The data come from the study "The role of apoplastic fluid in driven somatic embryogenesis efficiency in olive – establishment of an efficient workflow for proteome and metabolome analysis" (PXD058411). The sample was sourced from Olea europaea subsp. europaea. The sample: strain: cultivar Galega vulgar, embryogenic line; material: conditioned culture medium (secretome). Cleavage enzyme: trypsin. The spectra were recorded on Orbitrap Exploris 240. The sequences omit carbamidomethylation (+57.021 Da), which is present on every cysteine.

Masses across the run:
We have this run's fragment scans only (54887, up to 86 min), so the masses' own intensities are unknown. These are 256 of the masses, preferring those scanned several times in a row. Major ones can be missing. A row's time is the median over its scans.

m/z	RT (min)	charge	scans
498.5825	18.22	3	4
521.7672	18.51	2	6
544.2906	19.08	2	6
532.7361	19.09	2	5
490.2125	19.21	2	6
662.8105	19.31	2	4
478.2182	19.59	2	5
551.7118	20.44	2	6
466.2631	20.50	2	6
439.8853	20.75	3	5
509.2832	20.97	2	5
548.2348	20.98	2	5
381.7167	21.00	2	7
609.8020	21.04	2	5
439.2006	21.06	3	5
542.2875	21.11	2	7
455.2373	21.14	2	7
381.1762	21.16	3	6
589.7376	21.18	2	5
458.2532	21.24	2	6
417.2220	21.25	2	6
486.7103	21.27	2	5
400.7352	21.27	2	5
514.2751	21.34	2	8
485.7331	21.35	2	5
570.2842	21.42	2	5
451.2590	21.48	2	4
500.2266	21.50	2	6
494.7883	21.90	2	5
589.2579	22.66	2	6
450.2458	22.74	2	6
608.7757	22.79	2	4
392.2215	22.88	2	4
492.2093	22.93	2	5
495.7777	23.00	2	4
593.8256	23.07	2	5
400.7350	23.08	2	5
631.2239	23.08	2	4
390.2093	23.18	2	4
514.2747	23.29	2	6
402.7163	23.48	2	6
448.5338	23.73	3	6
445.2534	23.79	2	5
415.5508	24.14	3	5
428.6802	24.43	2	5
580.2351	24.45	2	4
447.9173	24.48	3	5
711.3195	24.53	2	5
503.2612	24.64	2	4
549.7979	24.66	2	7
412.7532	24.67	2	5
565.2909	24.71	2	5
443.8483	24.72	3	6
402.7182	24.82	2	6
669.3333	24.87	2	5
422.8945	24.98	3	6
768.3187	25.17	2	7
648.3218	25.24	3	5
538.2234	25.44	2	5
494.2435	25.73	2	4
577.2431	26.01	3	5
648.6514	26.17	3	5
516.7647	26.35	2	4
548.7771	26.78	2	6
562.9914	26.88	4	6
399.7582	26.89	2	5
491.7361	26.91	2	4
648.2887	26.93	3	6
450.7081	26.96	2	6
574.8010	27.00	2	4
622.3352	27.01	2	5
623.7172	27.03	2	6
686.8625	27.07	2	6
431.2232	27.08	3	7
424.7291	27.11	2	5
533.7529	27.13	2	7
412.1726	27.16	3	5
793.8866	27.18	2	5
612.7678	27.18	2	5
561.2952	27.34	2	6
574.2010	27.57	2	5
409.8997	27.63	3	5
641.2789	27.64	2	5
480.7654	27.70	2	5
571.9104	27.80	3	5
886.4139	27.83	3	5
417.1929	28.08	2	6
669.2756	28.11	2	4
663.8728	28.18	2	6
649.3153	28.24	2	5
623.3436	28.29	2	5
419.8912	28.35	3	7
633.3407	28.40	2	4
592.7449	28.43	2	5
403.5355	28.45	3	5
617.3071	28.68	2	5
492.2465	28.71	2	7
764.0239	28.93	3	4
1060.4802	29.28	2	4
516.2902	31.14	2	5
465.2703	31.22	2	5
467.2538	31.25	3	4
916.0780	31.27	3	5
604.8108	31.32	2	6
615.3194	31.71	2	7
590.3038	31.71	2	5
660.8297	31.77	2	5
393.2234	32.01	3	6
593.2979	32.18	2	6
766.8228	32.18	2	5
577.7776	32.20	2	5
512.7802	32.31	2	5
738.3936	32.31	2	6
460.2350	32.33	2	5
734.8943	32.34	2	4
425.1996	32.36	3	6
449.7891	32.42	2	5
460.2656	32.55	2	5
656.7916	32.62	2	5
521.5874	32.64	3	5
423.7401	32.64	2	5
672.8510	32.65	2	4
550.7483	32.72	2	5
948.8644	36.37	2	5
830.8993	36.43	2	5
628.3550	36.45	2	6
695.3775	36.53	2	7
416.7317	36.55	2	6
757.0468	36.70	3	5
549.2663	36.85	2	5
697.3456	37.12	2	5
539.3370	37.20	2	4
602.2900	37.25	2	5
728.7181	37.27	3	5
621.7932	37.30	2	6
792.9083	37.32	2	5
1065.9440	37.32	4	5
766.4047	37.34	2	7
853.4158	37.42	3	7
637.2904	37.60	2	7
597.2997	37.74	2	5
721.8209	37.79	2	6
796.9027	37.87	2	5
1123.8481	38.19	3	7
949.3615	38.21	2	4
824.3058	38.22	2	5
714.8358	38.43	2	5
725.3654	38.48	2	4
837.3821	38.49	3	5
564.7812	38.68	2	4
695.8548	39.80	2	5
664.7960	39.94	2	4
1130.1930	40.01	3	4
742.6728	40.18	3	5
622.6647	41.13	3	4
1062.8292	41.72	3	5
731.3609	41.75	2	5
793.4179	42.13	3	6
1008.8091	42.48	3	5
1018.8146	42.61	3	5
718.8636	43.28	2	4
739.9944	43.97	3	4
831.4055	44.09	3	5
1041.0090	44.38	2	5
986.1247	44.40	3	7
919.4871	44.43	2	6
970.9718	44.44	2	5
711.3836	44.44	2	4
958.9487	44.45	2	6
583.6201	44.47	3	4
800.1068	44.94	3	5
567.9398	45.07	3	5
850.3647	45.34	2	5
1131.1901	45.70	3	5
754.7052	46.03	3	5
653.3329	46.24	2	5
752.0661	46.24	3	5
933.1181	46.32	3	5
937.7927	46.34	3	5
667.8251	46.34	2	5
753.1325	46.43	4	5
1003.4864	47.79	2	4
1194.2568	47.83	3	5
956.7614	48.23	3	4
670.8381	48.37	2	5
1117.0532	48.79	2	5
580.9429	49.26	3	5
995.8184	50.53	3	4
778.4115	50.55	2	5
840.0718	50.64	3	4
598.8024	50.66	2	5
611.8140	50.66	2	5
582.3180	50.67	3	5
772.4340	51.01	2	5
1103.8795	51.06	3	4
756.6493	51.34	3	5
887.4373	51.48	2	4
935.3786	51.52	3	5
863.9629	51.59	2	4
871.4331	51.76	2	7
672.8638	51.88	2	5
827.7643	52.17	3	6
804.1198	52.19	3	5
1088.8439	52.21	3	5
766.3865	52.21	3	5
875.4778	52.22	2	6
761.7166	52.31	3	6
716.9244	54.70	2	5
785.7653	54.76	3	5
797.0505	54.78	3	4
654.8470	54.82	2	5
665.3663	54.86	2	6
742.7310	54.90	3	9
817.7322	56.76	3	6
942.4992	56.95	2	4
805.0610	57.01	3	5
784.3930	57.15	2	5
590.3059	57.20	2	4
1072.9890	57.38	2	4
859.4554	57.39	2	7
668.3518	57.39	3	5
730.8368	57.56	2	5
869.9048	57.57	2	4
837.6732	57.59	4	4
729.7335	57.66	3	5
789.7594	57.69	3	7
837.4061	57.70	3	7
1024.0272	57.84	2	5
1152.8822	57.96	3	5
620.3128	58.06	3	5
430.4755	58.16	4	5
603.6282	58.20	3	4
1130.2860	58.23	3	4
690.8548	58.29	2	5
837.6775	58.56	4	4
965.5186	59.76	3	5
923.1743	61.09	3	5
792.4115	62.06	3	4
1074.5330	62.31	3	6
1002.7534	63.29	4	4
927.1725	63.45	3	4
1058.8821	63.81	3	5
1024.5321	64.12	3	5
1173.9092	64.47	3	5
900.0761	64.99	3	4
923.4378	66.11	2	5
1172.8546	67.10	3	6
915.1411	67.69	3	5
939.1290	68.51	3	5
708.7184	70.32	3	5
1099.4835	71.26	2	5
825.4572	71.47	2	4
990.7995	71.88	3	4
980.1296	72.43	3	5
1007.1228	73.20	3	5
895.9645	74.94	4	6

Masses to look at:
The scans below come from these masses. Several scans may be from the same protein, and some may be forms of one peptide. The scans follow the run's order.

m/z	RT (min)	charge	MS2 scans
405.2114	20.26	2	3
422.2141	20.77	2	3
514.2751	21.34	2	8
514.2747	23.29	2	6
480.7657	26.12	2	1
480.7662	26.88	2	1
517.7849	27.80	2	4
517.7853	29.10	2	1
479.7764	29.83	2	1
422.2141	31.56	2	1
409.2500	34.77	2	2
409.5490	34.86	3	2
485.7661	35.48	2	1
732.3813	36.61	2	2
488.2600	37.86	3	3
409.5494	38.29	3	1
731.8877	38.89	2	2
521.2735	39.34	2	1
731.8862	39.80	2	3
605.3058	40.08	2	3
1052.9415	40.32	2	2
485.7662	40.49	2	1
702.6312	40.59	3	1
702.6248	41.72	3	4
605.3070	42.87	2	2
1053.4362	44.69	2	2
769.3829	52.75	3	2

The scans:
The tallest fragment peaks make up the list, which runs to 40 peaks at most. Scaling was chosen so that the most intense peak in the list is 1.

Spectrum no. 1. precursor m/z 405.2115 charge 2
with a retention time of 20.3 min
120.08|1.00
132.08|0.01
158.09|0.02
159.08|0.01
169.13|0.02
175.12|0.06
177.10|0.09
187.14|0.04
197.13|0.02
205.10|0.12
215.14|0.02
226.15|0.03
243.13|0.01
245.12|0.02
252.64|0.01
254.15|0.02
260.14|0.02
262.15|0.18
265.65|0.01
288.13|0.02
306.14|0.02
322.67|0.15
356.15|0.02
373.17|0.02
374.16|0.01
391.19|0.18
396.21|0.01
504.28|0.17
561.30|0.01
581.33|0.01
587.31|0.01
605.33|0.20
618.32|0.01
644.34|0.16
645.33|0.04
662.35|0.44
Peak annotations: y1 +R (175.12), y2 +S (262.15), y3 +E (391.19), y4 +L (504.28), y4++ (252.64), y5 +T (605.33), y6 +G (662.35), b2 +FG (205.10), b3 +T (306.14), y1-NH3 (158.09), y2-NH3 (245.12), y3-NH3 (374.16), y5-H2O (587.31), y6-H2O (644.34), y6-H2O++ (322.67), b3-H2O (288.13), a2 (177.10), precursor-H2O++ (396.21), int. GT (159.08), int. TL-CO (187.14), int. TL-H2O (197.13), int. TL (215.14), int. LE (243.13), imm F (120.08)
Candidates, best first:
1. FGTLESR [0.99]

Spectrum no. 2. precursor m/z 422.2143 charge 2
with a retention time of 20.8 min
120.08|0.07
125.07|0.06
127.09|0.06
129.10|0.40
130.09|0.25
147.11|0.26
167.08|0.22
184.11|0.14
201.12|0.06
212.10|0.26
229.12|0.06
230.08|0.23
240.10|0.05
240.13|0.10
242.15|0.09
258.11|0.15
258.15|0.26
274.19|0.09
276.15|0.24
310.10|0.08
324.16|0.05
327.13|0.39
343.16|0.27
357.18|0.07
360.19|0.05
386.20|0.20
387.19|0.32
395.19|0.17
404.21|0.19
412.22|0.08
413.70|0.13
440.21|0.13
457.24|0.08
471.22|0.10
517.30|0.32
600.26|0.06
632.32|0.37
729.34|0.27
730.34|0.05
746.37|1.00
Peak annotations: y1 +K (147.11), y2 +E (276.15), y3 +Q (404.21), y4 +L (517.30), y5 +D (632.32), y6 +N (746.37), b2 +PN (212.10), b3 +D (327.13), b4 +L (440.21), y1-H2O (129.10), y1-NH3 (130.09), y2-H2O (258.15), y3-H2O (386.20), y3-NH3 (387.19), y6-NH3 (729.34), b3-NH3 (310.10), a2 (184.11), a4 (412.22), precursor-NH3++ (413.70), int. DL-CO (201.12), int. DL (229.12), int. ND (230.08), int. QE-H2O (240.10), int. LQ (242.15), int. QE (258.11), int. NDL (343.16), int. DLQ (357.18), int. NDLQ (471.22)
Candidates, best first:
1. PNDLQEK [0.99]

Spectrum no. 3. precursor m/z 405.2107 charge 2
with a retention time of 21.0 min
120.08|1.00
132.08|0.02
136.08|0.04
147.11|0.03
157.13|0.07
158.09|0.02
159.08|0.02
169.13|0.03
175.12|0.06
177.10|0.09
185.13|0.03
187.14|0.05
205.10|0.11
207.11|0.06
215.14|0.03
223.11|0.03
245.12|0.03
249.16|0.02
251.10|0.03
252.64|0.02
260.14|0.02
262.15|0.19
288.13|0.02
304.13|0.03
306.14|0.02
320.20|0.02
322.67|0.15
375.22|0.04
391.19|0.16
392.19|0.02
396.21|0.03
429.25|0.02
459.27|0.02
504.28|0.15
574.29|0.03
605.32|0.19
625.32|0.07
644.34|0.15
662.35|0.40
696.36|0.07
Same precursor as scan 1. Recurring here: scan 1's b3, y1, y2, y3, y4, y4++, y5 and y6.
Peak annotations: y1 +R (175.12), y2 +S (262.15), y3 +E (391.19), y4 +L (504.28), y4++ (252.64), y5 +T (605.32), y6 +G (662.35), b2 +FG (205.10), b3 +T (306.14), y1-NH3 (158.09), y2-NH3 (245.12), y6-H2O (644.34), y6-H2O++ (322.67), b3-H2O (288.13), a2 (177.10), precursor-H2O++ (396.21), int. GT (159.08), int. TL-CO (187.14), int. TL (215.14), imm F (120.08)
Candidates, best first:
1. FGTLESR [0.99]

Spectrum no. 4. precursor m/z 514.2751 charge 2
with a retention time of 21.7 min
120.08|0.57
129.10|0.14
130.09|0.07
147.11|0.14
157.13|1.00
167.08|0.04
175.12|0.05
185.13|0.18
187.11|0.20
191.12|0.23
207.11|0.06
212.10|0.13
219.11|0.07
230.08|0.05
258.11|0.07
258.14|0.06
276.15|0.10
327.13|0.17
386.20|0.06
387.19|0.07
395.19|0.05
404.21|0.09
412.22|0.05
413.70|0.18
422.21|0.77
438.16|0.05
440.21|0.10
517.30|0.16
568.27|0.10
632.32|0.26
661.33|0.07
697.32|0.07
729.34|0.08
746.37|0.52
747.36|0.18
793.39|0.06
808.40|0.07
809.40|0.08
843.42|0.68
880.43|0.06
Compared with scan 2, the neutral mass is about 184.12 Da heavier. Recurring here: that scan's y1, y2, y3, y4, y5 and y6.
Peak annotations: y1 +K (147.11), y2 +E (276.15), y3 +Q (404.21), y4 +L (517.30), y5 +D (632.32), y6 +N (746.37), y7 +P (843.42), y7++ (422.21), b2 +AI (185.13), y1-H2O (129.10), y1-NH3 (130.09), y2-H2O (258.14), y3-H2O (386.20), y3-NH3 (387.19), y6-NH3 (729.34), y7-NH3++ (413.70), a2 (157.13), int. PN (212.10), int. ND (230.08), int. QE (258.11), int. PND (327.13), int. IPND (440.21), int. PNDLQ (568.27), int. PNDLQE (697.32)
Candidates, best first:
1. AIPNDLQEK [0.99]

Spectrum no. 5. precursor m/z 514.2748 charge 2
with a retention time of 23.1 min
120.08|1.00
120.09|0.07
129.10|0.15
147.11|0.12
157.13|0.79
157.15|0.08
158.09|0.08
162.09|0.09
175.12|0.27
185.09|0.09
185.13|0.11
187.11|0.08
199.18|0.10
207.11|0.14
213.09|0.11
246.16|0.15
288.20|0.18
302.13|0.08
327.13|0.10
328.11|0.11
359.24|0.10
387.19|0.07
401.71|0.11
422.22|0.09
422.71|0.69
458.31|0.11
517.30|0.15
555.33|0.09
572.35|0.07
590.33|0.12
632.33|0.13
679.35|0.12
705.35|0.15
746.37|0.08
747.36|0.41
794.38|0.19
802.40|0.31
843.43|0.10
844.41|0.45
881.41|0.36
The same precursor as scan 4. The peaks in common include that scan's b2, y1, y4, y5, y6, y7 and y7++.
Peak annotations: y1 +K (147.11), y4 +LQE (517.30), y5 +D (632.33), y6 +N (746.37), y7 +P (843.43), y7++ (422.22), b2 +AI (185.13), y1-H2O (129.10), y3-NH3 (387.19), a2 (157.13), int. PND (327.13)
Candidates, best first:
1. AIPNDLQEK [0.90]

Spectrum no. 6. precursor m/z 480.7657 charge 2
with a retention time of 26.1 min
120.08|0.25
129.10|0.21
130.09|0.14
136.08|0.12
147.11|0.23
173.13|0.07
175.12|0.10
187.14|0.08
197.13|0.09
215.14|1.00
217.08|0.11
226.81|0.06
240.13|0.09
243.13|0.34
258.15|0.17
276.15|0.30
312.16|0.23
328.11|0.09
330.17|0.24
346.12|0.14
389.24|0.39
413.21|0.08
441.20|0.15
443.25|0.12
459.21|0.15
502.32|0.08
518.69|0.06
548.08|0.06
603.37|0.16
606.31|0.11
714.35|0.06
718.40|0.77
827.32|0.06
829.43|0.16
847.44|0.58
Peak annotations: y1 +K (147.11), y2 +E (276.15), y3 +L (389.24), y4 +I (502.32), y5 +T (603.37), y6 +D (718.40), y7 +E (847.44), b2 +LE (243.13), b4 +DT (459.21), y1-H2O (129.10), y1-NH3 (130.09), y2-H2O (258.15), y7-H2O (829.43), b4-H2O (441.20), a2 (215.14), a3 (330.17), int. DT (217.08), int. EDT-H2O (328.11), int. EDT (346.12), int. DTIL (443.25)
Candidates, best first:
1. LEDTILEK [0.99]

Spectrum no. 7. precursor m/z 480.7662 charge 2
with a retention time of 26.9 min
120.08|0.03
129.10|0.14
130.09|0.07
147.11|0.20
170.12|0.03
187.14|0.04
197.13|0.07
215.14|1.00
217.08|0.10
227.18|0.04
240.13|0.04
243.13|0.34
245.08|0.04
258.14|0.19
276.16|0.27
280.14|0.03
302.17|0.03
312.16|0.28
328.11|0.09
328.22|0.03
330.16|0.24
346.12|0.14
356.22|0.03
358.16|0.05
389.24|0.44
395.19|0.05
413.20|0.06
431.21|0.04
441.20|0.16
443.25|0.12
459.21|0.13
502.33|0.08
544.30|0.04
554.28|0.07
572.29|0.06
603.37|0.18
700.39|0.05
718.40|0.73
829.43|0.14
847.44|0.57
The same precursor as scan 6. Shared peaks include that scan's b4, y1, y2, y3, y4, y5, y6 and y7.
Peak annotations: y1 +K (147.11), y2 +E (276.16), y3 +L (389.24), y4 +I (502.33), y5 +T (603.37), y6 +D (718.40), y7 +E (847.44), b2 +LE (243.13), b3 +D (358.16), b4 +T (459.21), b5 +I (572.29), y1-H2O (129.10), y1-NH3 (130.09), y2-H2O (258.14), y6-H2O (700.39), y7-H2O (829.43), b4-H2O (441.20), b5-H2O (554.28), a2 (215.14), a3 (330.16), a4 (431.21), a5 (544.30), int. DT (217.08), int. IL (227.18), int. ED (245.08), int. EDT-H2O (328.11), int. TIL (328.22), int. EDT (346.12), int. ILE (356.22), int. DTIL (443.25)
Candidates, best first:
1. LEDTILEK [0.99]

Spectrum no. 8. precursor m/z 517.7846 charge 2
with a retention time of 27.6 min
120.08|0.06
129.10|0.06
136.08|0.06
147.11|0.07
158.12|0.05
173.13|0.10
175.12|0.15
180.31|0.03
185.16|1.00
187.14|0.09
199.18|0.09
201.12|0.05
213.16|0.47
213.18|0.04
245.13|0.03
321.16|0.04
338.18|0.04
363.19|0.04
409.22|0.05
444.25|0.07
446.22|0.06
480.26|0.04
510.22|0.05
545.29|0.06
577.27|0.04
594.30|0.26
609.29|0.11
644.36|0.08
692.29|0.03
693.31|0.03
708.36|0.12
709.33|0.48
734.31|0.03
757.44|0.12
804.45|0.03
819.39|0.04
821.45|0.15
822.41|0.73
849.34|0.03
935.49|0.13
Peak annotations: y1 +R (175.12), y2 +Y (338.18), y3 +A (409.22), y4 +A (480.26), y5 +N (594.30), y6 +D (709.33), y7 +L (822.41), y8 +L (935.49), b2 +VL (213.16), y5-NH3 (577.27), y6-NH3 (692.29), a2 (185.16), imm Y (136.08)
Candidates, best first:
1. VLLDNAAYR [0.99]

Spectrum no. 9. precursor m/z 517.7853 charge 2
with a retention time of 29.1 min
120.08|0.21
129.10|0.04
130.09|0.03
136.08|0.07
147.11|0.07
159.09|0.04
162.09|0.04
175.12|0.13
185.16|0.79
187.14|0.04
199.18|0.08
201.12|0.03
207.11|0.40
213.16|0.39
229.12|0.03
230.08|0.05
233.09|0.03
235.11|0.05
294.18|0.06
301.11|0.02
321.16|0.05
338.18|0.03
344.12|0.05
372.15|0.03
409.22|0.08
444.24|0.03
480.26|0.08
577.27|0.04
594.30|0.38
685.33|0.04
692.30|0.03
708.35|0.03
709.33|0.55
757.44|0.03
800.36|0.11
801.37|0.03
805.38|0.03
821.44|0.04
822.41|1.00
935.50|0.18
The same precursor as scan 8, but 2 min later. Shared peaks include that scan's y1, y2, y3, y4, y5, y6, y7 and y8.
Peak annotations: y1 +R (175.12), y2 +Y (338.18), y3 +A (409.22), y4 +A (480.26), y5 +N (594.30), y6 +D (709.33), y7 +L (822.41), y8 +L (935.50), b2 +VL (213.16), y2-NH3 (321.16), y5-NH3 (577.27), y6-NH3 (692.30), y7-NH3 (805.38), a2 (185.16), int. LD-CO (201.12), int. AY-CO (207.11), int. LD (229.12), int. DN (230.08), int. AY (235.11), int. DNA (301.11), int. DNAA (372.15), imm Y (136.08)
Candidates, best first:
1. VLLDNAAYR [0.99]

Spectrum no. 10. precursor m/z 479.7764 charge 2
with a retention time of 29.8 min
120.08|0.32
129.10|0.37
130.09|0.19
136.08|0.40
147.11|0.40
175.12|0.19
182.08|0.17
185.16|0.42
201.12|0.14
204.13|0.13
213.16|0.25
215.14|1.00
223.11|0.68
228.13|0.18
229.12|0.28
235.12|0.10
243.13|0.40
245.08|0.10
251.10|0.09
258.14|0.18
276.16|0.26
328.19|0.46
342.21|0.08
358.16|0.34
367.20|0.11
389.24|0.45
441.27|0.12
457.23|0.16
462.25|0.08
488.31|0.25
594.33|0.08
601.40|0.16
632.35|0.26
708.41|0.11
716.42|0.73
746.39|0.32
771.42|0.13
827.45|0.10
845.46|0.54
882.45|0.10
Peak annotations: y1 +K (147.11), y2 +E (276.16), y3 +L (389.24), y4 +V (488.31), y5 +I (601.40), y6 +D (716.42), y7 +E (845.46), b2 +LE (243.13), b3 +D (358.16), y1-H2O (129.10), y1-NH3 (130.09), y2-H2O (258.14), y7-H2O (827.45), a2 (215.14), int. IV-CO (185.16), int. DI-CO (201.12), int. IV (213.16), int. DI (229.12), int. ED (245.08), int. DIV (328.19), int. DIVL (441.27), int. EDIV (457.23)
Candidates, best first:
1. LEDIVLEK [0.99]

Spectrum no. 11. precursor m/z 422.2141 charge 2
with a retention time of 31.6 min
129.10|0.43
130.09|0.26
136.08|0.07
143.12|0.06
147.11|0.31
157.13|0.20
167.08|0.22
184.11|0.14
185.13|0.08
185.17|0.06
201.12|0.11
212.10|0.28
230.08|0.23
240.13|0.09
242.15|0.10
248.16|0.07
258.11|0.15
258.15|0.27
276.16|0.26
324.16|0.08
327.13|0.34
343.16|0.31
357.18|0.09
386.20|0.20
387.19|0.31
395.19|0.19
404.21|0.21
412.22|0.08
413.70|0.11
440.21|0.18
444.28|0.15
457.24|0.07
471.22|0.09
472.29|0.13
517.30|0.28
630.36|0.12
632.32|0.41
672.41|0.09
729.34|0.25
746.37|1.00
Same precursor as scan 2, but 11 min later. Recurring here: scan 2's b3, b4, y1, y2, y3, y4, y5 and y6.
Peak annotations: y1 +K (147.11), y2 +E (276.16), y3 +Q (404.21), y4 +L (517.30), y5 +D (632.32), y6 +N (746.37), b2 +PN (212.10), b3 +D (327.13), b4 +L (440.21), y1-H2O (129.10), y1-NH3 (130.09), y2-H2O (258.15), y3-H2O (386.20), y3-NH3 (387.19), y6-NH3 (729.34), a2 (184.11), a4 (412.22), precursor-NH3++ (413.70), int. ND (230.08), int. LQ (242.15), int. QE (258.11), int. NDL (343.16), int. DLQ (357.18), int. NDLQ (471.22)
Candidates, best first:
1. PNDLQEK [0.99]

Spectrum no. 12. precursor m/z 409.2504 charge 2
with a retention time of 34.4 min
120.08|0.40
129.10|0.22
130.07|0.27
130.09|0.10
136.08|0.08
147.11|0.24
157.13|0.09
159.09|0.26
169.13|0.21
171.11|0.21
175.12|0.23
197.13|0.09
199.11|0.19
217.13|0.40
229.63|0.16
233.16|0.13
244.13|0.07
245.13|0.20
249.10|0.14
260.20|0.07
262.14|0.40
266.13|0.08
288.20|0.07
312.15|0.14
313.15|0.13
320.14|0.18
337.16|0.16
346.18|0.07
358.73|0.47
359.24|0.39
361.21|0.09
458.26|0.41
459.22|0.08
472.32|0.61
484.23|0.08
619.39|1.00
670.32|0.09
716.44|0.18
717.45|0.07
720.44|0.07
Peak annotations: y1 +R (175.12), y2 +I (288.20), y3 +A (359.24), y4 +I (472.32), y5 +F (619.39), y6 +P (716.44), y6++ (358.73), b2 +TP (199.11), b3 +F (346.18), a2 (171.11), int. PF-CO (217.13), int. PF (245.13), imm F (120.08)
Candidates, best first:
1. TPFIAIR [0.99]

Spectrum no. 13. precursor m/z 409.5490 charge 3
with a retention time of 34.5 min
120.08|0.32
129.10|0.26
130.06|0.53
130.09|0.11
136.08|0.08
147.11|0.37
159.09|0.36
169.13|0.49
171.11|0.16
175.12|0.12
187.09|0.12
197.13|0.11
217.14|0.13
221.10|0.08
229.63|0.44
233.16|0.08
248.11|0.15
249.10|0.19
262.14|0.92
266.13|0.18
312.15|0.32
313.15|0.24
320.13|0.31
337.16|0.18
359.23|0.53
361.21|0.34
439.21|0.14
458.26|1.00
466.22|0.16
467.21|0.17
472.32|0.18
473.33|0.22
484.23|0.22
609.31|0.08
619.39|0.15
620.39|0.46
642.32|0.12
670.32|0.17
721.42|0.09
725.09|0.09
Peak annotations: y1 +K (147.11), y2 +D (262.14), y3 +V (361.21), y4 +P (458.26), y4++ (229.63), b2 +QH (266.13), b3 +A (337.16), b4 +F (484.23), b5 +W (670.32), y1-H2O (129.10), y1-NH3 (130.09), b2-H2O (248.11), b2-NH3 (249.10), b3-NH3 (320.13), b4-H2O (466.22), b4-NH3 (467.21), a5 (642.32), int. VP-CO (169.13), int. VP (197.13), int. PVD (312.15), imm F (120.08), imm W (159.09)
Candidates, best first:
1. QHAFWVPVDK [0.99]

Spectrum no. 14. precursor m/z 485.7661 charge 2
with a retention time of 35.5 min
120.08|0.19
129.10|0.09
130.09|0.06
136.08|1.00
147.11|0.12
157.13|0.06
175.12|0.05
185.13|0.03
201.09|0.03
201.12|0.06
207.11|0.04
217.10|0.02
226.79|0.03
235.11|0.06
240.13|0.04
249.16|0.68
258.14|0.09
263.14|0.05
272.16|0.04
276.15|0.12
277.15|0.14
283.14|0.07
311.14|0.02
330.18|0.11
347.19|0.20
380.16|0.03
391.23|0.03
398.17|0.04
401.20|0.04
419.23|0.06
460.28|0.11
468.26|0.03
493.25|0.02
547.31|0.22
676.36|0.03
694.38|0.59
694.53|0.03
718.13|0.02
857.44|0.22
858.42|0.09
Peak annotations: y1 +K (147.11), y2 +E (276.15), y3 +A (347.19), y4 +L (460.28), y5 +S (547.31), y6 +F (694.38), y7 +Y (857.44), b2 +LY (277.15), y1-H2O (129.10), y1-NH3 (130.09), y2-H2O (258.14), y6-H2O (676.36), b4-H2O (493.25), a2 (249.16), int. LA-CO (157.13), int. LA (185.13), int. AE (201.09), int. SL (201.12), int. FS-CO (207.11), int. FS-H2O (217.10), int. FS (235.11), int. SLA (272.16), int. YF-CO (283.14), int. YF (311.14), int. YFS-H2O (380.16), int. YFS (398.17), int. SLAE (401.20), int. FSLA (419.23), imm F (120.08), imm Y (136.08)
Candidates, best first:
1. LYFSLAEK [0.99]

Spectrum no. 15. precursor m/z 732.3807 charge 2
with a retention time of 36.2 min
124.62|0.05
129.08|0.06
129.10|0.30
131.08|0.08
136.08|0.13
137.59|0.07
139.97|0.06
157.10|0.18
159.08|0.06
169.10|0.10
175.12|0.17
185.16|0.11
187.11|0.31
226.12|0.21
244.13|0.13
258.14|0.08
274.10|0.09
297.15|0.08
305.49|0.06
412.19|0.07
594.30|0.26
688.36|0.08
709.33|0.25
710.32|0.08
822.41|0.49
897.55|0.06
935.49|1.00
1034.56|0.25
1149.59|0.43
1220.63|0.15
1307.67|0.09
Relative to scan 9, the neutral mass is about 429.19 Da heavier. Recurring here: scan 9's y1, y5, y6, y7 and y8.
Peak annotations: y1 +R (175.12), y5 (594.30), y6 +D (709.33), y7 +L (822.41), y8 +L (935.49), y9 +V (1034.56), y10 +N[Deamidated] (1149.59), y11 +A (1220.63), y12 +S (1307.67), b2 +GV (157.10), b3 +S (244.13), b3-H2O (226.12), b4-H2O (297.15), b5-H2O (412.19), a2 (129.10), int. SA-CO (131.08), int. SA (159.08), int. VS-H2O (169.10), int. VS (187.11), int. VSA (258.14), int. SAN[Deamidated] (274.10), imm Y (136.08)
Candidates, best first:
1. GVSAN[Deamidated]VLLDNAAYR [0.99]

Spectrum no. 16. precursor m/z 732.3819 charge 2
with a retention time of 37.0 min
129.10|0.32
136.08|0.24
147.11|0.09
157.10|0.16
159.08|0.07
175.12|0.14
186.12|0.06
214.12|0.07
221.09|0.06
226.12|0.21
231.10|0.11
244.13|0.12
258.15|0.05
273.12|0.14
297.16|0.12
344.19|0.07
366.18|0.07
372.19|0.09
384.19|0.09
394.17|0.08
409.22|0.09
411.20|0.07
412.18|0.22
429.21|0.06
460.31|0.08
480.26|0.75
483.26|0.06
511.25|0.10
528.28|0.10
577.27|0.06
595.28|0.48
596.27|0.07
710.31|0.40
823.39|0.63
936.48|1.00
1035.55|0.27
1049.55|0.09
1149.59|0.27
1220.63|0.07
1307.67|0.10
The same precursor as scan 15. A modification may sit on another residue here, which would move the fragments between the two sites. Shared peaks include that scan's b2, b3, y1, y10, y11 and y12.
Peak annotations: y1 +R (175.12), y3 +AY (409.22), y4 +A (480.26), y5 +N[Deamidated] (595.28), y6 +D (710.31), y7 +L (823.39), y8 +L (936.48), y9 +V (1035.55), y10 +N (1149.59), y11 +A (1220.63), y12 +S (1307.67), b2 +GV (157.10), b3 +S (244.13), b5 +AN (429.21), b6 +V (528.28), b3-H2O (226.12), b4-H2O (297.16), b5-H2O (411.20), b5-NH3 (412.18), b6-NH3 (511.25), a2 (129.10), int. SA (159.08), int. NV-CO (186.12), int. NV (214.12), int. VSA (258.15), int. SAN (273.12), int. VSAN (372.19), imm Y (136.08)
Candidates, best first:
1. GVSANVLLDN[Deamidated]AAYR [0.99]

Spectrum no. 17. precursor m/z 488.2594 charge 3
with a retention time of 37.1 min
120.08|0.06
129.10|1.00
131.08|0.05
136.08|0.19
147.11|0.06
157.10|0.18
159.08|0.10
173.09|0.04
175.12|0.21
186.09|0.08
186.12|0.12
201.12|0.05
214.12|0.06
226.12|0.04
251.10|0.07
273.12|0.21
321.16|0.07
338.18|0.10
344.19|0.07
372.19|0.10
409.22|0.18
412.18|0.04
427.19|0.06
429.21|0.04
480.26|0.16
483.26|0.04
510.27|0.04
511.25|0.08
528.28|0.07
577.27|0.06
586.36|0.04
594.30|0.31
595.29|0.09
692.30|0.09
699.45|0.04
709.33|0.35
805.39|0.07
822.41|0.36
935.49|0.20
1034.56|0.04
Compared with scan 15, the neutral mass is about 0.99 Da lighter. Shared peaks include that scan's b2, y1, y5, y6, y7, y8 and y9.
Peak annotations: y1 +R (175.12), y2 +Y (338.18), y3 +A (409.22), y4 +A (480.26), y5 +N (594.30), y6 +D (709.33), y7 +L (822.41), y8 +L (935.49), y9 +V (1034.56), b2 +GV (157.10), b5 +SAN (429.21), b6 +V (528.28), y2-NH3 (321.16), y5-NH3 (577.27), y6-NH3 (692.30), y7-NH3 (805.39), b3-H2O (226.12), b5-NH3 (412.18), b6-H2O (510.27), b6-NH3 (511.25), a2 (129.10), int. SA-CO (131.08), int. SA (159.08), int. AN (186.09), int. NV-CO (186.12), int. NV (214.12), int. SAN (273.12), int. VSAN (372.19), imm Y (136.08)
Candidates, best first:
1. GVSANVLLDNAAYR [0.99]

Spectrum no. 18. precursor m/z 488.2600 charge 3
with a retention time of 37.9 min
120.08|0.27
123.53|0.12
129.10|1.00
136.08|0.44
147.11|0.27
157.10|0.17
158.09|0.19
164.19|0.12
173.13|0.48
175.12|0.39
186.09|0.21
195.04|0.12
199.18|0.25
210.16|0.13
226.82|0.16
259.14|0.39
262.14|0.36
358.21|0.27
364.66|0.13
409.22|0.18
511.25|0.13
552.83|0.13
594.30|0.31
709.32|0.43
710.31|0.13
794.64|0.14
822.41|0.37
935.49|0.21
Same precursor as scan 17. The peaks in common include scan 17's b2, y1, y3, y5, y6, y7 and y8.
Peak annotations: y1 +R (175.12), y3 +AY (409.22), y5 +NA (594.30), y6 +D (709.32), y7 +L (822.41), y8 +L (935.49), b2 +GV (157.10), y1-NH3 (158.09), b6-NH3 (511.25), a2 (129.10), int. AN (186.09), imm Y (136.08)
Candidates, best first:
1. GVSANVLLDNAAYR [0.99]

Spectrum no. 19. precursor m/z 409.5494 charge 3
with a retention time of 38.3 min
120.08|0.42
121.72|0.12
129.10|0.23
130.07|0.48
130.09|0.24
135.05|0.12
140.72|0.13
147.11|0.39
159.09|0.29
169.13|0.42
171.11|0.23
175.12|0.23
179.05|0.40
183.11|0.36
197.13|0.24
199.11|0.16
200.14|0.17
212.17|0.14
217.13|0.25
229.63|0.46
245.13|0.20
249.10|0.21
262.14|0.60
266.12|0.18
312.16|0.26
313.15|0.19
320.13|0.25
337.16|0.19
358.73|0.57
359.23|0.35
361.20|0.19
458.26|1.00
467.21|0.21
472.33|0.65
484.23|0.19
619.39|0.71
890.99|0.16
Same precursor as scan 13, but 4 min later. Recurring here: scan 13's b2, b3, b4, y1, y2, y3, y4 and y4++.
Peak annotations: y1 +K (147.11), y2 +D (262.14), y3 +V (361.20), y4 +P (458.26), y4++ (229.63), b2 +QH (266.12), b3 +A (337.16), b4 +F (484.23), y1-H2O (129.10), y1-NH3 (130.09), b2-NH3 (249.10), b3-NH3 (320.13), b4-NH3 (467.21), int. VP-CO (169.13), int. VP (197.13), int. PVD (312.16), imm F (120.08), imm W (159.09)
Candidates, best first:
1. QHAFWVPVDK [0.99]

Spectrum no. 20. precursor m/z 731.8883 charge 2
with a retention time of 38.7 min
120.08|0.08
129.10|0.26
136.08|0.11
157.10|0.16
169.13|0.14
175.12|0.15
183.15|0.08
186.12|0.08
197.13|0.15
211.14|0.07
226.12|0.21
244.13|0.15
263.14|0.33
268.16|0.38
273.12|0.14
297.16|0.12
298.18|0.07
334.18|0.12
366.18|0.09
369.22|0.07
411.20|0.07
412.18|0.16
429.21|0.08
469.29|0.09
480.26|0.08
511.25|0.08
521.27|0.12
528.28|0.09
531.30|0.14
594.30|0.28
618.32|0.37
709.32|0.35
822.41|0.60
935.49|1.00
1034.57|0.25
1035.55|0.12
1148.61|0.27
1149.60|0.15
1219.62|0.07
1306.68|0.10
Same neutral mass as scan 18, in a different charge state. The peaks in common include scan 18's b2, y1, y5, y6, y7 and y8.
Peak annotations: y1 +R (175.12), y4 +AAY (480.26), y5 +N (594.30), y6 +D (709.32), y7 +L (822.41), y8 +L (935.49), y9 +V (1034.57), y10 +N (1148.61), y12 +SA (1306.68), b2 +GV (157.10), b3 +S (244.13), b5 +AN (429.21), b6 +V (528.28), b3-H2O (226.12), b4-H2O (297.16), b5-H2O (411.20), b5-NH3 (412.18), b6-NH3 (511.25), a2 (129.10), int. SAN (273.12), imm Y (136.08)
Candidates, best first:
1. GVSANVLLDNAAYR [0.99]

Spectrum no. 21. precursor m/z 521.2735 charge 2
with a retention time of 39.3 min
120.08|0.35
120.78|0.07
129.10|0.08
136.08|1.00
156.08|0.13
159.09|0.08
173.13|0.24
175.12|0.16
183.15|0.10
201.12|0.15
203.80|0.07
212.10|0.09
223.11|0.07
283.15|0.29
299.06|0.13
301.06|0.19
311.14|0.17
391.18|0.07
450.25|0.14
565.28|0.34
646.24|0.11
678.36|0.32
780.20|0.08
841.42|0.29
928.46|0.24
Peak annotations: y1 +R (175.12), y4 +FAG (450.25), y5 +D (565.28), y5++ (283.15), y6 +L (678.36), y7 +Y (841.42), y8 +S (928.46), b2 +LS (201.12), a2 (173.13), imm F (120.08), imm Y (136.08)
Candidates, best first:
1. LSYLDFAGR [0.99]

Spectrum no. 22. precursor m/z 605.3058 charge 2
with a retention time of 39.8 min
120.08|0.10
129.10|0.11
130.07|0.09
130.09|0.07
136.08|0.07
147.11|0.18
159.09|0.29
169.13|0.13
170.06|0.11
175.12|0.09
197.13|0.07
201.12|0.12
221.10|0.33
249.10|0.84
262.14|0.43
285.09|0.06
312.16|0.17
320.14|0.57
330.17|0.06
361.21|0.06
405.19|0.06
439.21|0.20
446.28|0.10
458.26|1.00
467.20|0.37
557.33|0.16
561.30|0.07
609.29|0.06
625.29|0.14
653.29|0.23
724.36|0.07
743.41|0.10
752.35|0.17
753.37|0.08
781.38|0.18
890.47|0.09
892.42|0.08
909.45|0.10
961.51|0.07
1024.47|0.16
Against scan 13, this peptide measures about 17.03 Da lighter. The peaks in common include scan 13's y1, y2, y3 and y4. Moved by the same mass: that scan's b2 to 249.10, b3 to 320.14, b4 to 467.20, b5 to 653.29.
Peak annotations: y1 +K (147.11), y2 +D (262.14), y3 +V (361.21), y4 +P (458.26), y5 +V (557.33), y6 +W (743.41), y7 +F (890.47), y8 +A (961.51), b2 +[Gln->pyro-Glu]-QH (249.10), b3 +A (320.14), b4 +F (467.20), b5 +W (653.29), b6 +V (752.35), y1-H2O (129.10), y1-NH3 (130.09), a2 (221.10), a4 (439.21), a5 (625.29), int. VP-CO (169.13), int. VP (197.13), int. PVD (312.16), int. AFW (405.19), imm F (120.08), imm W (159.09)
Candidates, best first:
1. [Gln->pyro-Glu]-QHAFWVPVDK [0.99]
Likely interfering peptide: WDQGYDVTAR, charge 2, m/z 605.78; its peaks: y1 (175.12), y5 (561.30), y6 (724.36), y7 (781.38), y8 (909.45), y9 (1024.47)

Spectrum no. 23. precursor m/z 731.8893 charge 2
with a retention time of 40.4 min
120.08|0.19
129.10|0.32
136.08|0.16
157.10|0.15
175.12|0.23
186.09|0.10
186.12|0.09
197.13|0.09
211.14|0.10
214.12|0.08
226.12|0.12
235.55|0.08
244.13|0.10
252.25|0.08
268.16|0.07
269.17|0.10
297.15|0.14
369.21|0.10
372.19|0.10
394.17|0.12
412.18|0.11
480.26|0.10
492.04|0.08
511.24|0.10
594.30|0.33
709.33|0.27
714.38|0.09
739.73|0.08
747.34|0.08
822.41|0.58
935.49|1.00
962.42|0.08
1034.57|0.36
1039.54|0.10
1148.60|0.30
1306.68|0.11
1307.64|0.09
The same precursor as scan 20, but 2 min later. The peaks in common include that scan's y4, y5, y6, y7, y8, y9, y10 and y12.
Peak annotations: y1 +R (175.12), y4 +AAY (480.26), y5 +N (594.30), y6 +D (709.33), y7 +L (822.41), y8 +L (935.49), y9 +V (1034.57), y10 +N (1148.60), y12 +SA (1306.68), b2 +GV (157.10), b3 +S (244.13), b3-H2O (226.12), b4-H2O (297.15), b5-NH3 (412.18), b6-NH3 (511.24), a2 (129.10), int. AN (186.09), int. NV-CO (186.12), int. NV (214.12), int. VSAN (372.19), imm Y (136.08)
Candidates, best first:
1. GVSANVLLDNAAYR [0.99]

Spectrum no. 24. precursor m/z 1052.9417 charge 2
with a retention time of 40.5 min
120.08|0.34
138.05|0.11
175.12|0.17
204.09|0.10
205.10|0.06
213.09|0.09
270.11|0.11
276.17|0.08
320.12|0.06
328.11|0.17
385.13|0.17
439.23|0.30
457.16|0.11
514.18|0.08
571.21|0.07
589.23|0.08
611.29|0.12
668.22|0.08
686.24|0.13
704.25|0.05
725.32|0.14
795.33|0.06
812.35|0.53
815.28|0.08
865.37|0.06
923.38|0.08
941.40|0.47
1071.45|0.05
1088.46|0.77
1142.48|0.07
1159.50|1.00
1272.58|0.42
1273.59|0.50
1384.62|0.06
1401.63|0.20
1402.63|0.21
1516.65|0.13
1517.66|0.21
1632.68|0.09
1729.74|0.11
Peak annotations: y1 +R (175.12), y2 +T (276.17), y3 +Y (439.23), y6 +NGD (725.32), y7 +S (812.35), y8 +E (941.40), y9 +F (1088.46), y10 +A (1159.50), y11 +L (1272.58), y12 +E (1401.63), y13 +D (1516.65), b2 +FG (205.10), b3 +D (320.12), b6 +GPD (589.23), b7 +D (704.25), y7-NH3 (795.33), y8-H2O (923.38), y9-NH3 (1071.45), y10-NH3 (1142.48), b6-H2O (571.21), b7-H2O (686.24), b8-H2O (815.28), int. PD (213.09), int. DGP (270.11), int. PDD (328.11), int. DGPD (385.13), int. PDDE (457.16), imm F (120.08), y11 isotope (1273.59), y12 isotope (1402.63), y13 isotope (1517.66)
Candidates, best first:
1. FGDGPDDELAFESNGDYTR [0.99]

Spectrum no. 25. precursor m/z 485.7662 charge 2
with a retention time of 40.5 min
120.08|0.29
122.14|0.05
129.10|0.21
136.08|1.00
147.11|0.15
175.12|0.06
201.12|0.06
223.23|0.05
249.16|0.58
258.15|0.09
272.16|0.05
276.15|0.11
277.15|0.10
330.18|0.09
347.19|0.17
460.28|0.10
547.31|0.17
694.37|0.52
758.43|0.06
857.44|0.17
The same precursor as scan 14, but 5 min later. The peaks in common include that scan's b2, y1, y2, y3, y4, y5, y6 and y7.
Peak annotations: y1 +K (147.11), y2 +E (276.15), y3 +A (347.19), y4 +L (460.28), y5 +S (547.31), y6 +F (694.37), y7 +Y (857.44), b2 +LY (277.15), y1-H2O (129.10), y2-H2O (258.15), a2 (249.16), int. SL (201.12), int. SLA (272.16), imm F (120.08), imm Y (136.08)
Candidates, best first:
1. LYFSLAEK [0.99]

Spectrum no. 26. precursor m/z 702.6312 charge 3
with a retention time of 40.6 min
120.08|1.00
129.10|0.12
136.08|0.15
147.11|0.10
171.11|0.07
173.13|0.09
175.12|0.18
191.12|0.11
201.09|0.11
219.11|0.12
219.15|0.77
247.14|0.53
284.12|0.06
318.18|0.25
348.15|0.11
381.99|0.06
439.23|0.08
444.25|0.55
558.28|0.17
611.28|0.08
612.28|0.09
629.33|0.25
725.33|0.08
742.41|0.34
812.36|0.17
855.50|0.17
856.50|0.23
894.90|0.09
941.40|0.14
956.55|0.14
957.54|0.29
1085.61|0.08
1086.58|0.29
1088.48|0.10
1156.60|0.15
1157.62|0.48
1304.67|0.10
Peak annotations: y1 +R (175.12), y3 +YT (439.23), y5 +GD (611.28), y6 +N (725.33), y7 +S (812.36), y8 +E (941.40), int. AFE (348.15), imm F (120.08), imm Y (136.08), y5 isotope (612.28)
Candidates, best first:
1. FGDGPDDELAFESNGDYTR with an M+1 precursor [0.90]

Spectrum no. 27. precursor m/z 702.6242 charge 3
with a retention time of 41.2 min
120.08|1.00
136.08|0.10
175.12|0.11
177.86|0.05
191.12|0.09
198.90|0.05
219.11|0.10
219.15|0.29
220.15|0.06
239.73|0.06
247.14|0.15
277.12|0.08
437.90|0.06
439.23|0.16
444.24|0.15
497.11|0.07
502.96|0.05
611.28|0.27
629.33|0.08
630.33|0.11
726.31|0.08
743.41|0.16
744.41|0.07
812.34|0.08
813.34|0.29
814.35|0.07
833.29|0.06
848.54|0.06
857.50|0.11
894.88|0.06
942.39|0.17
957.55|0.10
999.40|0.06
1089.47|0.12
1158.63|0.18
Against scan 24, the neutral mass is about 0.98 Da heavier. Shared peaks include scan 24's y1 and y3. Shifted by that mass: scan 24's y6 to 726.31, y7 to 813.34, y8 to 942.39, y9 to 1089.47.
Peak annotations: y1 +R (175.12), y3 +YT (439.23), y5 +GD (611.28), y6 +N[Deamidated] (726.31), y7 +S (813.34), y8 +E (942.39), y9 +F (1089.47), b8 (833.29), b10-H2O (999.40), int. AF-CO (191.12), int. AF (219.11), int. FE (277.12), imm F (120.08), imm Y (136.08)
Candidates, best first:
1. FGDGPDDELAFESN[Deamidated]GDYTR [0.90]

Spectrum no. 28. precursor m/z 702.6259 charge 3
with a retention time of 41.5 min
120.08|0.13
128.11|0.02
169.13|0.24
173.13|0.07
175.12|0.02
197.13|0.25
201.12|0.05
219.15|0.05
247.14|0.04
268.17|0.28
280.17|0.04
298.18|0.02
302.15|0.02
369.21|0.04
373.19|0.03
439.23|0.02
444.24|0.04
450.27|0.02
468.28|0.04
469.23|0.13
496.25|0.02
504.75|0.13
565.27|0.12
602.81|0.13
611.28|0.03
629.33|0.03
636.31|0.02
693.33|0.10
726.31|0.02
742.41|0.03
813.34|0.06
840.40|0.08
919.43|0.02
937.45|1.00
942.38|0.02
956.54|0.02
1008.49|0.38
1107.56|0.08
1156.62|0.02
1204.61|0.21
Same precursor as scan 27 and at about the same time. Recurring here: that scan's y1, y3, y5, y6, y7 and y8.
Peak annotations: y1 +R (175.12), y3 +YT (439.23), y5 +GD (611.28), y6 +N[Deamidated] (726.31), y7 +S (813.34), y8 +E (942.38), imm F (120.08)
Candidates, best first:
1. FGDGPDDELAFESN[Deamidated]GDYTR [0.90]

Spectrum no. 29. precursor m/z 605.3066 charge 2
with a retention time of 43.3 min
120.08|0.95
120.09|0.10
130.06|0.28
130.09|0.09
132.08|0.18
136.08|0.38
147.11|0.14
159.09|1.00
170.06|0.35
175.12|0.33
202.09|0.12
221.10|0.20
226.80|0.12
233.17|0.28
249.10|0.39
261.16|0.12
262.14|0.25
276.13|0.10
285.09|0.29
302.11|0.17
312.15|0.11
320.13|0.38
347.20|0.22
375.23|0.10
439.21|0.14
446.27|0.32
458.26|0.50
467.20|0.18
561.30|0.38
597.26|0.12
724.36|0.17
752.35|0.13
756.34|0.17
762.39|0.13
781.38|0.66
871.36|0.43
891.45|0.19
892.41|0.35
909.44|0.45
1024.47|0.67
The same precursor as scan 22, but 3 min later. Shared peaks include that scan's b2, b3, b4, b6, y1, y2 and y4.
Peak annotations: y1 +K (147.11), y2 +D (262.14), y4 +PV (458.26), b2 +[Gln->pyro-Glu]-QH (249.10), b3 +A (320.13), b4 +F (467.20), b6 +WV (752.35), y1-NH3 (130.09), a2 (221.10), a4 (439.21), int. PVD (312.15), imm F (120.08), imm W (159.09)
Candidates, best first:
1. [Gln->pyro-Glu]-QHAFWVPVDK [0.99]
Likely interfering peptide: WDQGYDVTAR, charge 2, m/z 605.78; its peaks: y1 (175.12), b2 (302.11), y3 (347.20), y4 (446.27), y5 (561.30), y6 (724.36), y7 (781.38), y8 (909.44), y9 (1024.47)

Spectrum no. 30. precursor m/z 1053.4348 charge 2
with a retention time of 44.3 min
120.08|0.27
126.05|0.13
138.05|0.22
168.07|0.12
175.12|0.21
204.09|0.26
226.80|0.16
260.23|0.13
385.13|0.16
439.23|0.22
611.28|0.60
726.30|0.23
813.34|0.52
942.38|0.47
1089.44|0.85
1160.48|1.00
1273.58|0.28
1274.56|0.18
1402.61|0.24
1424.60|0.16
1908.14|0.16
Same neutral mass as scan 28, in a different charge state, but 3 min later. The peaks in common include that scan's y1, y3, y5, y6, y7 and y8.
Peak annotations: y1 +R (175.12), y3 +YT (439.23), y5 +GD (611.28), y6 +N[Deamidated] (726.30), y7 +S (813.34), y8 +E (942.38), y9 +F (1089.44), y10 +A (1160.48), y12 +EL (1402.61), int. DGPD (385.13), imm F (120.08)
Candidates, best first:
1. FGDGPDDELAFESN[Deamidated]GDYTR [0.99]

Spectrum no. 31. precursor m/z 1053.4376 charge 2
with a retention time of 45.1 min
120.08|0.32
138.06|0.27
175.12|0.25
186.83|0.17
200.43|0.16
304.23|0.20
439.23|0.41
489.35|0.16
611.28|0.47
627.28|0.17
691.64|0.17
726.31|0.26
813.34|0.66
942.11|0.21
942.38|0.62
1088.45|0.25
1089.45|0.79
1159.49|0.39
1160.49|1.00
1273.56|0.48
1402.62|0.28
Same neutral mass as scan 28, at another charge, but 4 min later. Recurring here: scan 28's y1, y3, y5, y6, y7 and y8.
Peak annotations: y1 +R (175.12), y3 +YT (439.23), y5 +GD (611.28), y6 +N[Deamidated] (726.31), y7 +S (813.34), y8 +E (942.38), y9 +F (1089.45), y10 +A (1160.49), y11 +L (1273.56), y12 +E (1402.62), imm F (120.08)
Candidates, best first:
1. FGDGPDDELAFESN[Deamidated]GDYTR [0.99]

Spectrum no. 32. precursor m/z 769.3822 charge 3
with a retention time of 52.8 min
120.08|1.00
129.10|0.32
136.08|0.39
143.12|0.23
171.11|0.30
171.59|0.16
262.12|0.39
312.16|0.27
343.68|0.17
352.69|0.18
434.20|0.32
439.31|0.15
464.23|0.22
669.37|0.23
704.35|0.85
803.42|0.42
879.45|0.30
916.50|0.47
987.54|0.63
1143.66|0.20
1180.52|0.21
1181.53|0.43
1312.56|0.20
Peak annotations: y5 (704.35), y6 +V (803.42), y7 +L (916.50), y8 +A (987.54), b2 +FN (262.12), b4 +AT (434.20), y16-H2O++ (879.45), int. VA-CO (143.12), int. VA (171.11), int. PVD (312.16), imm F (120.08)
Candidates, best first:
1. FNATPVDMESAGVALVCLQQR [0.90]

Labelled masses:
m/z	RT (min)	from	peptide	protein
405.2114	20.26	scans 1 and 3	FGTLESR	Bark storage A (A0A8S0S109)
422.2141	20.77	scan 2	PNDLQEK	Bark storage A (A0A8S0S109)
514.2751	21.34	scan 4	AIPNDLQEK	Bark storage A (A0A8S0S109)
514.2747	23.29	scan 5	AIPNDLQEK	Bark storage A (A0A8S0S109)
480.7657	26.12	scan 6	LEDTILEK	a variant or close relative of Bark storage A (A0A8S0S109)
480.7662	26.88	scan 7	LEDTILEK	a variant or close relative of Bark storage A (A0A8S0S109)
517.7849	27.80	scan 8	VLLDNAAYR	Bark storage A (A0A8S0S109)
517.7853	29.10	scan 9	VLLDNAAYR	Bark storage A (A0A8S0S109)
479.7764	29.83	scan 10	LEDIVLEK	Bark storage A (A0A8S0S109)
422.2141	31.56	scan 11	PNDLQEK	Bark storage A (A0A8S0S109)
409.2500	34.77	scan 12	TPFIAIR	Bark storage A (A0A8S0S109)
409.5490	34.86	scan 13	QHAFWVPVDK	Bark storage A (A0A8S0S109)
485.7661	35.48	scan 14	LYFSLAEK	Bark storage A (A0A8S0S109)
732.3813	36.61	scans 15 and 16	GVSAN[Deamidated]VLLDNAAYR	Bark storage A (A0A8S0S109)
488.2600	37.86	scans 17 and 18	GVSANVLLDNAAYR	Bark storage A (A0A8S0S109)
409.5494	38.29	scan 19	QHAFWVPVDK	Bark storage A (A0A8S0S109)
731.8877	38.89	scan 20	GVSANVLLDNAAYR	Bark storage A (A0A8S0S109)
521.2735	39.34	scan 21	LSYLDFAGR	Bark storage A (A0A8S0S109)
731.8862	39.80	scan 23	GVSANVLLDNAAYR	Bark storage A (A0A8S0S109)
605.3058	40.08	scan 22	[Gln->pyro-Glu]-QHAFWVPVDK	Bark storage A (A0A8S0S109)
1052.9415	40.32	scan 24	FGDGPDDELAFESNGDYTR	Bark storage A (A0A8S0S109)
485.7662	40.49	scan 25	LYFSLAEK	Bark storage A (A0A8S0S109)
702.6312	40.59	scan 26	FGDGPDDELAFESNGDYTR with an M+1 precursor	Bark storage A (A0A8S0S109)
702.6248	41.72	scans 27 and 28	FGDGPDDELAFESN[Deamidated]GDYTR	Bark storage A (A0A8S0S109)
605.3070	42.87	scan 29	[Gln->pyro-Glu]-QHAFWVPVDK	Bark storage A (A0A8S0S109)
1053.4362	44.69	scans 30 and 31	FGDGPDDELAFESN[Deamidated]GDYTR	Bark storage A (A0A8S0S109)
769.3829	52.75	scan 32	FNATPVDMESAGVALVCLQQR	Bark storage A (A0A8S0S109)

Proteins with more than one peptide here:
- Scans 1, 2, 3, 4, 5, 6, 7, 8, 9, 10, 11, 12, 13, 14, 15, 16, 17, 18, 19, 20, 21, 22, 23, 24, 25, 26, 27, 28, 29, 30, 31 and 32: 13 peptides of Bark storage A (OLEA9_A019859, A0A8S0S109) or of its close relatives.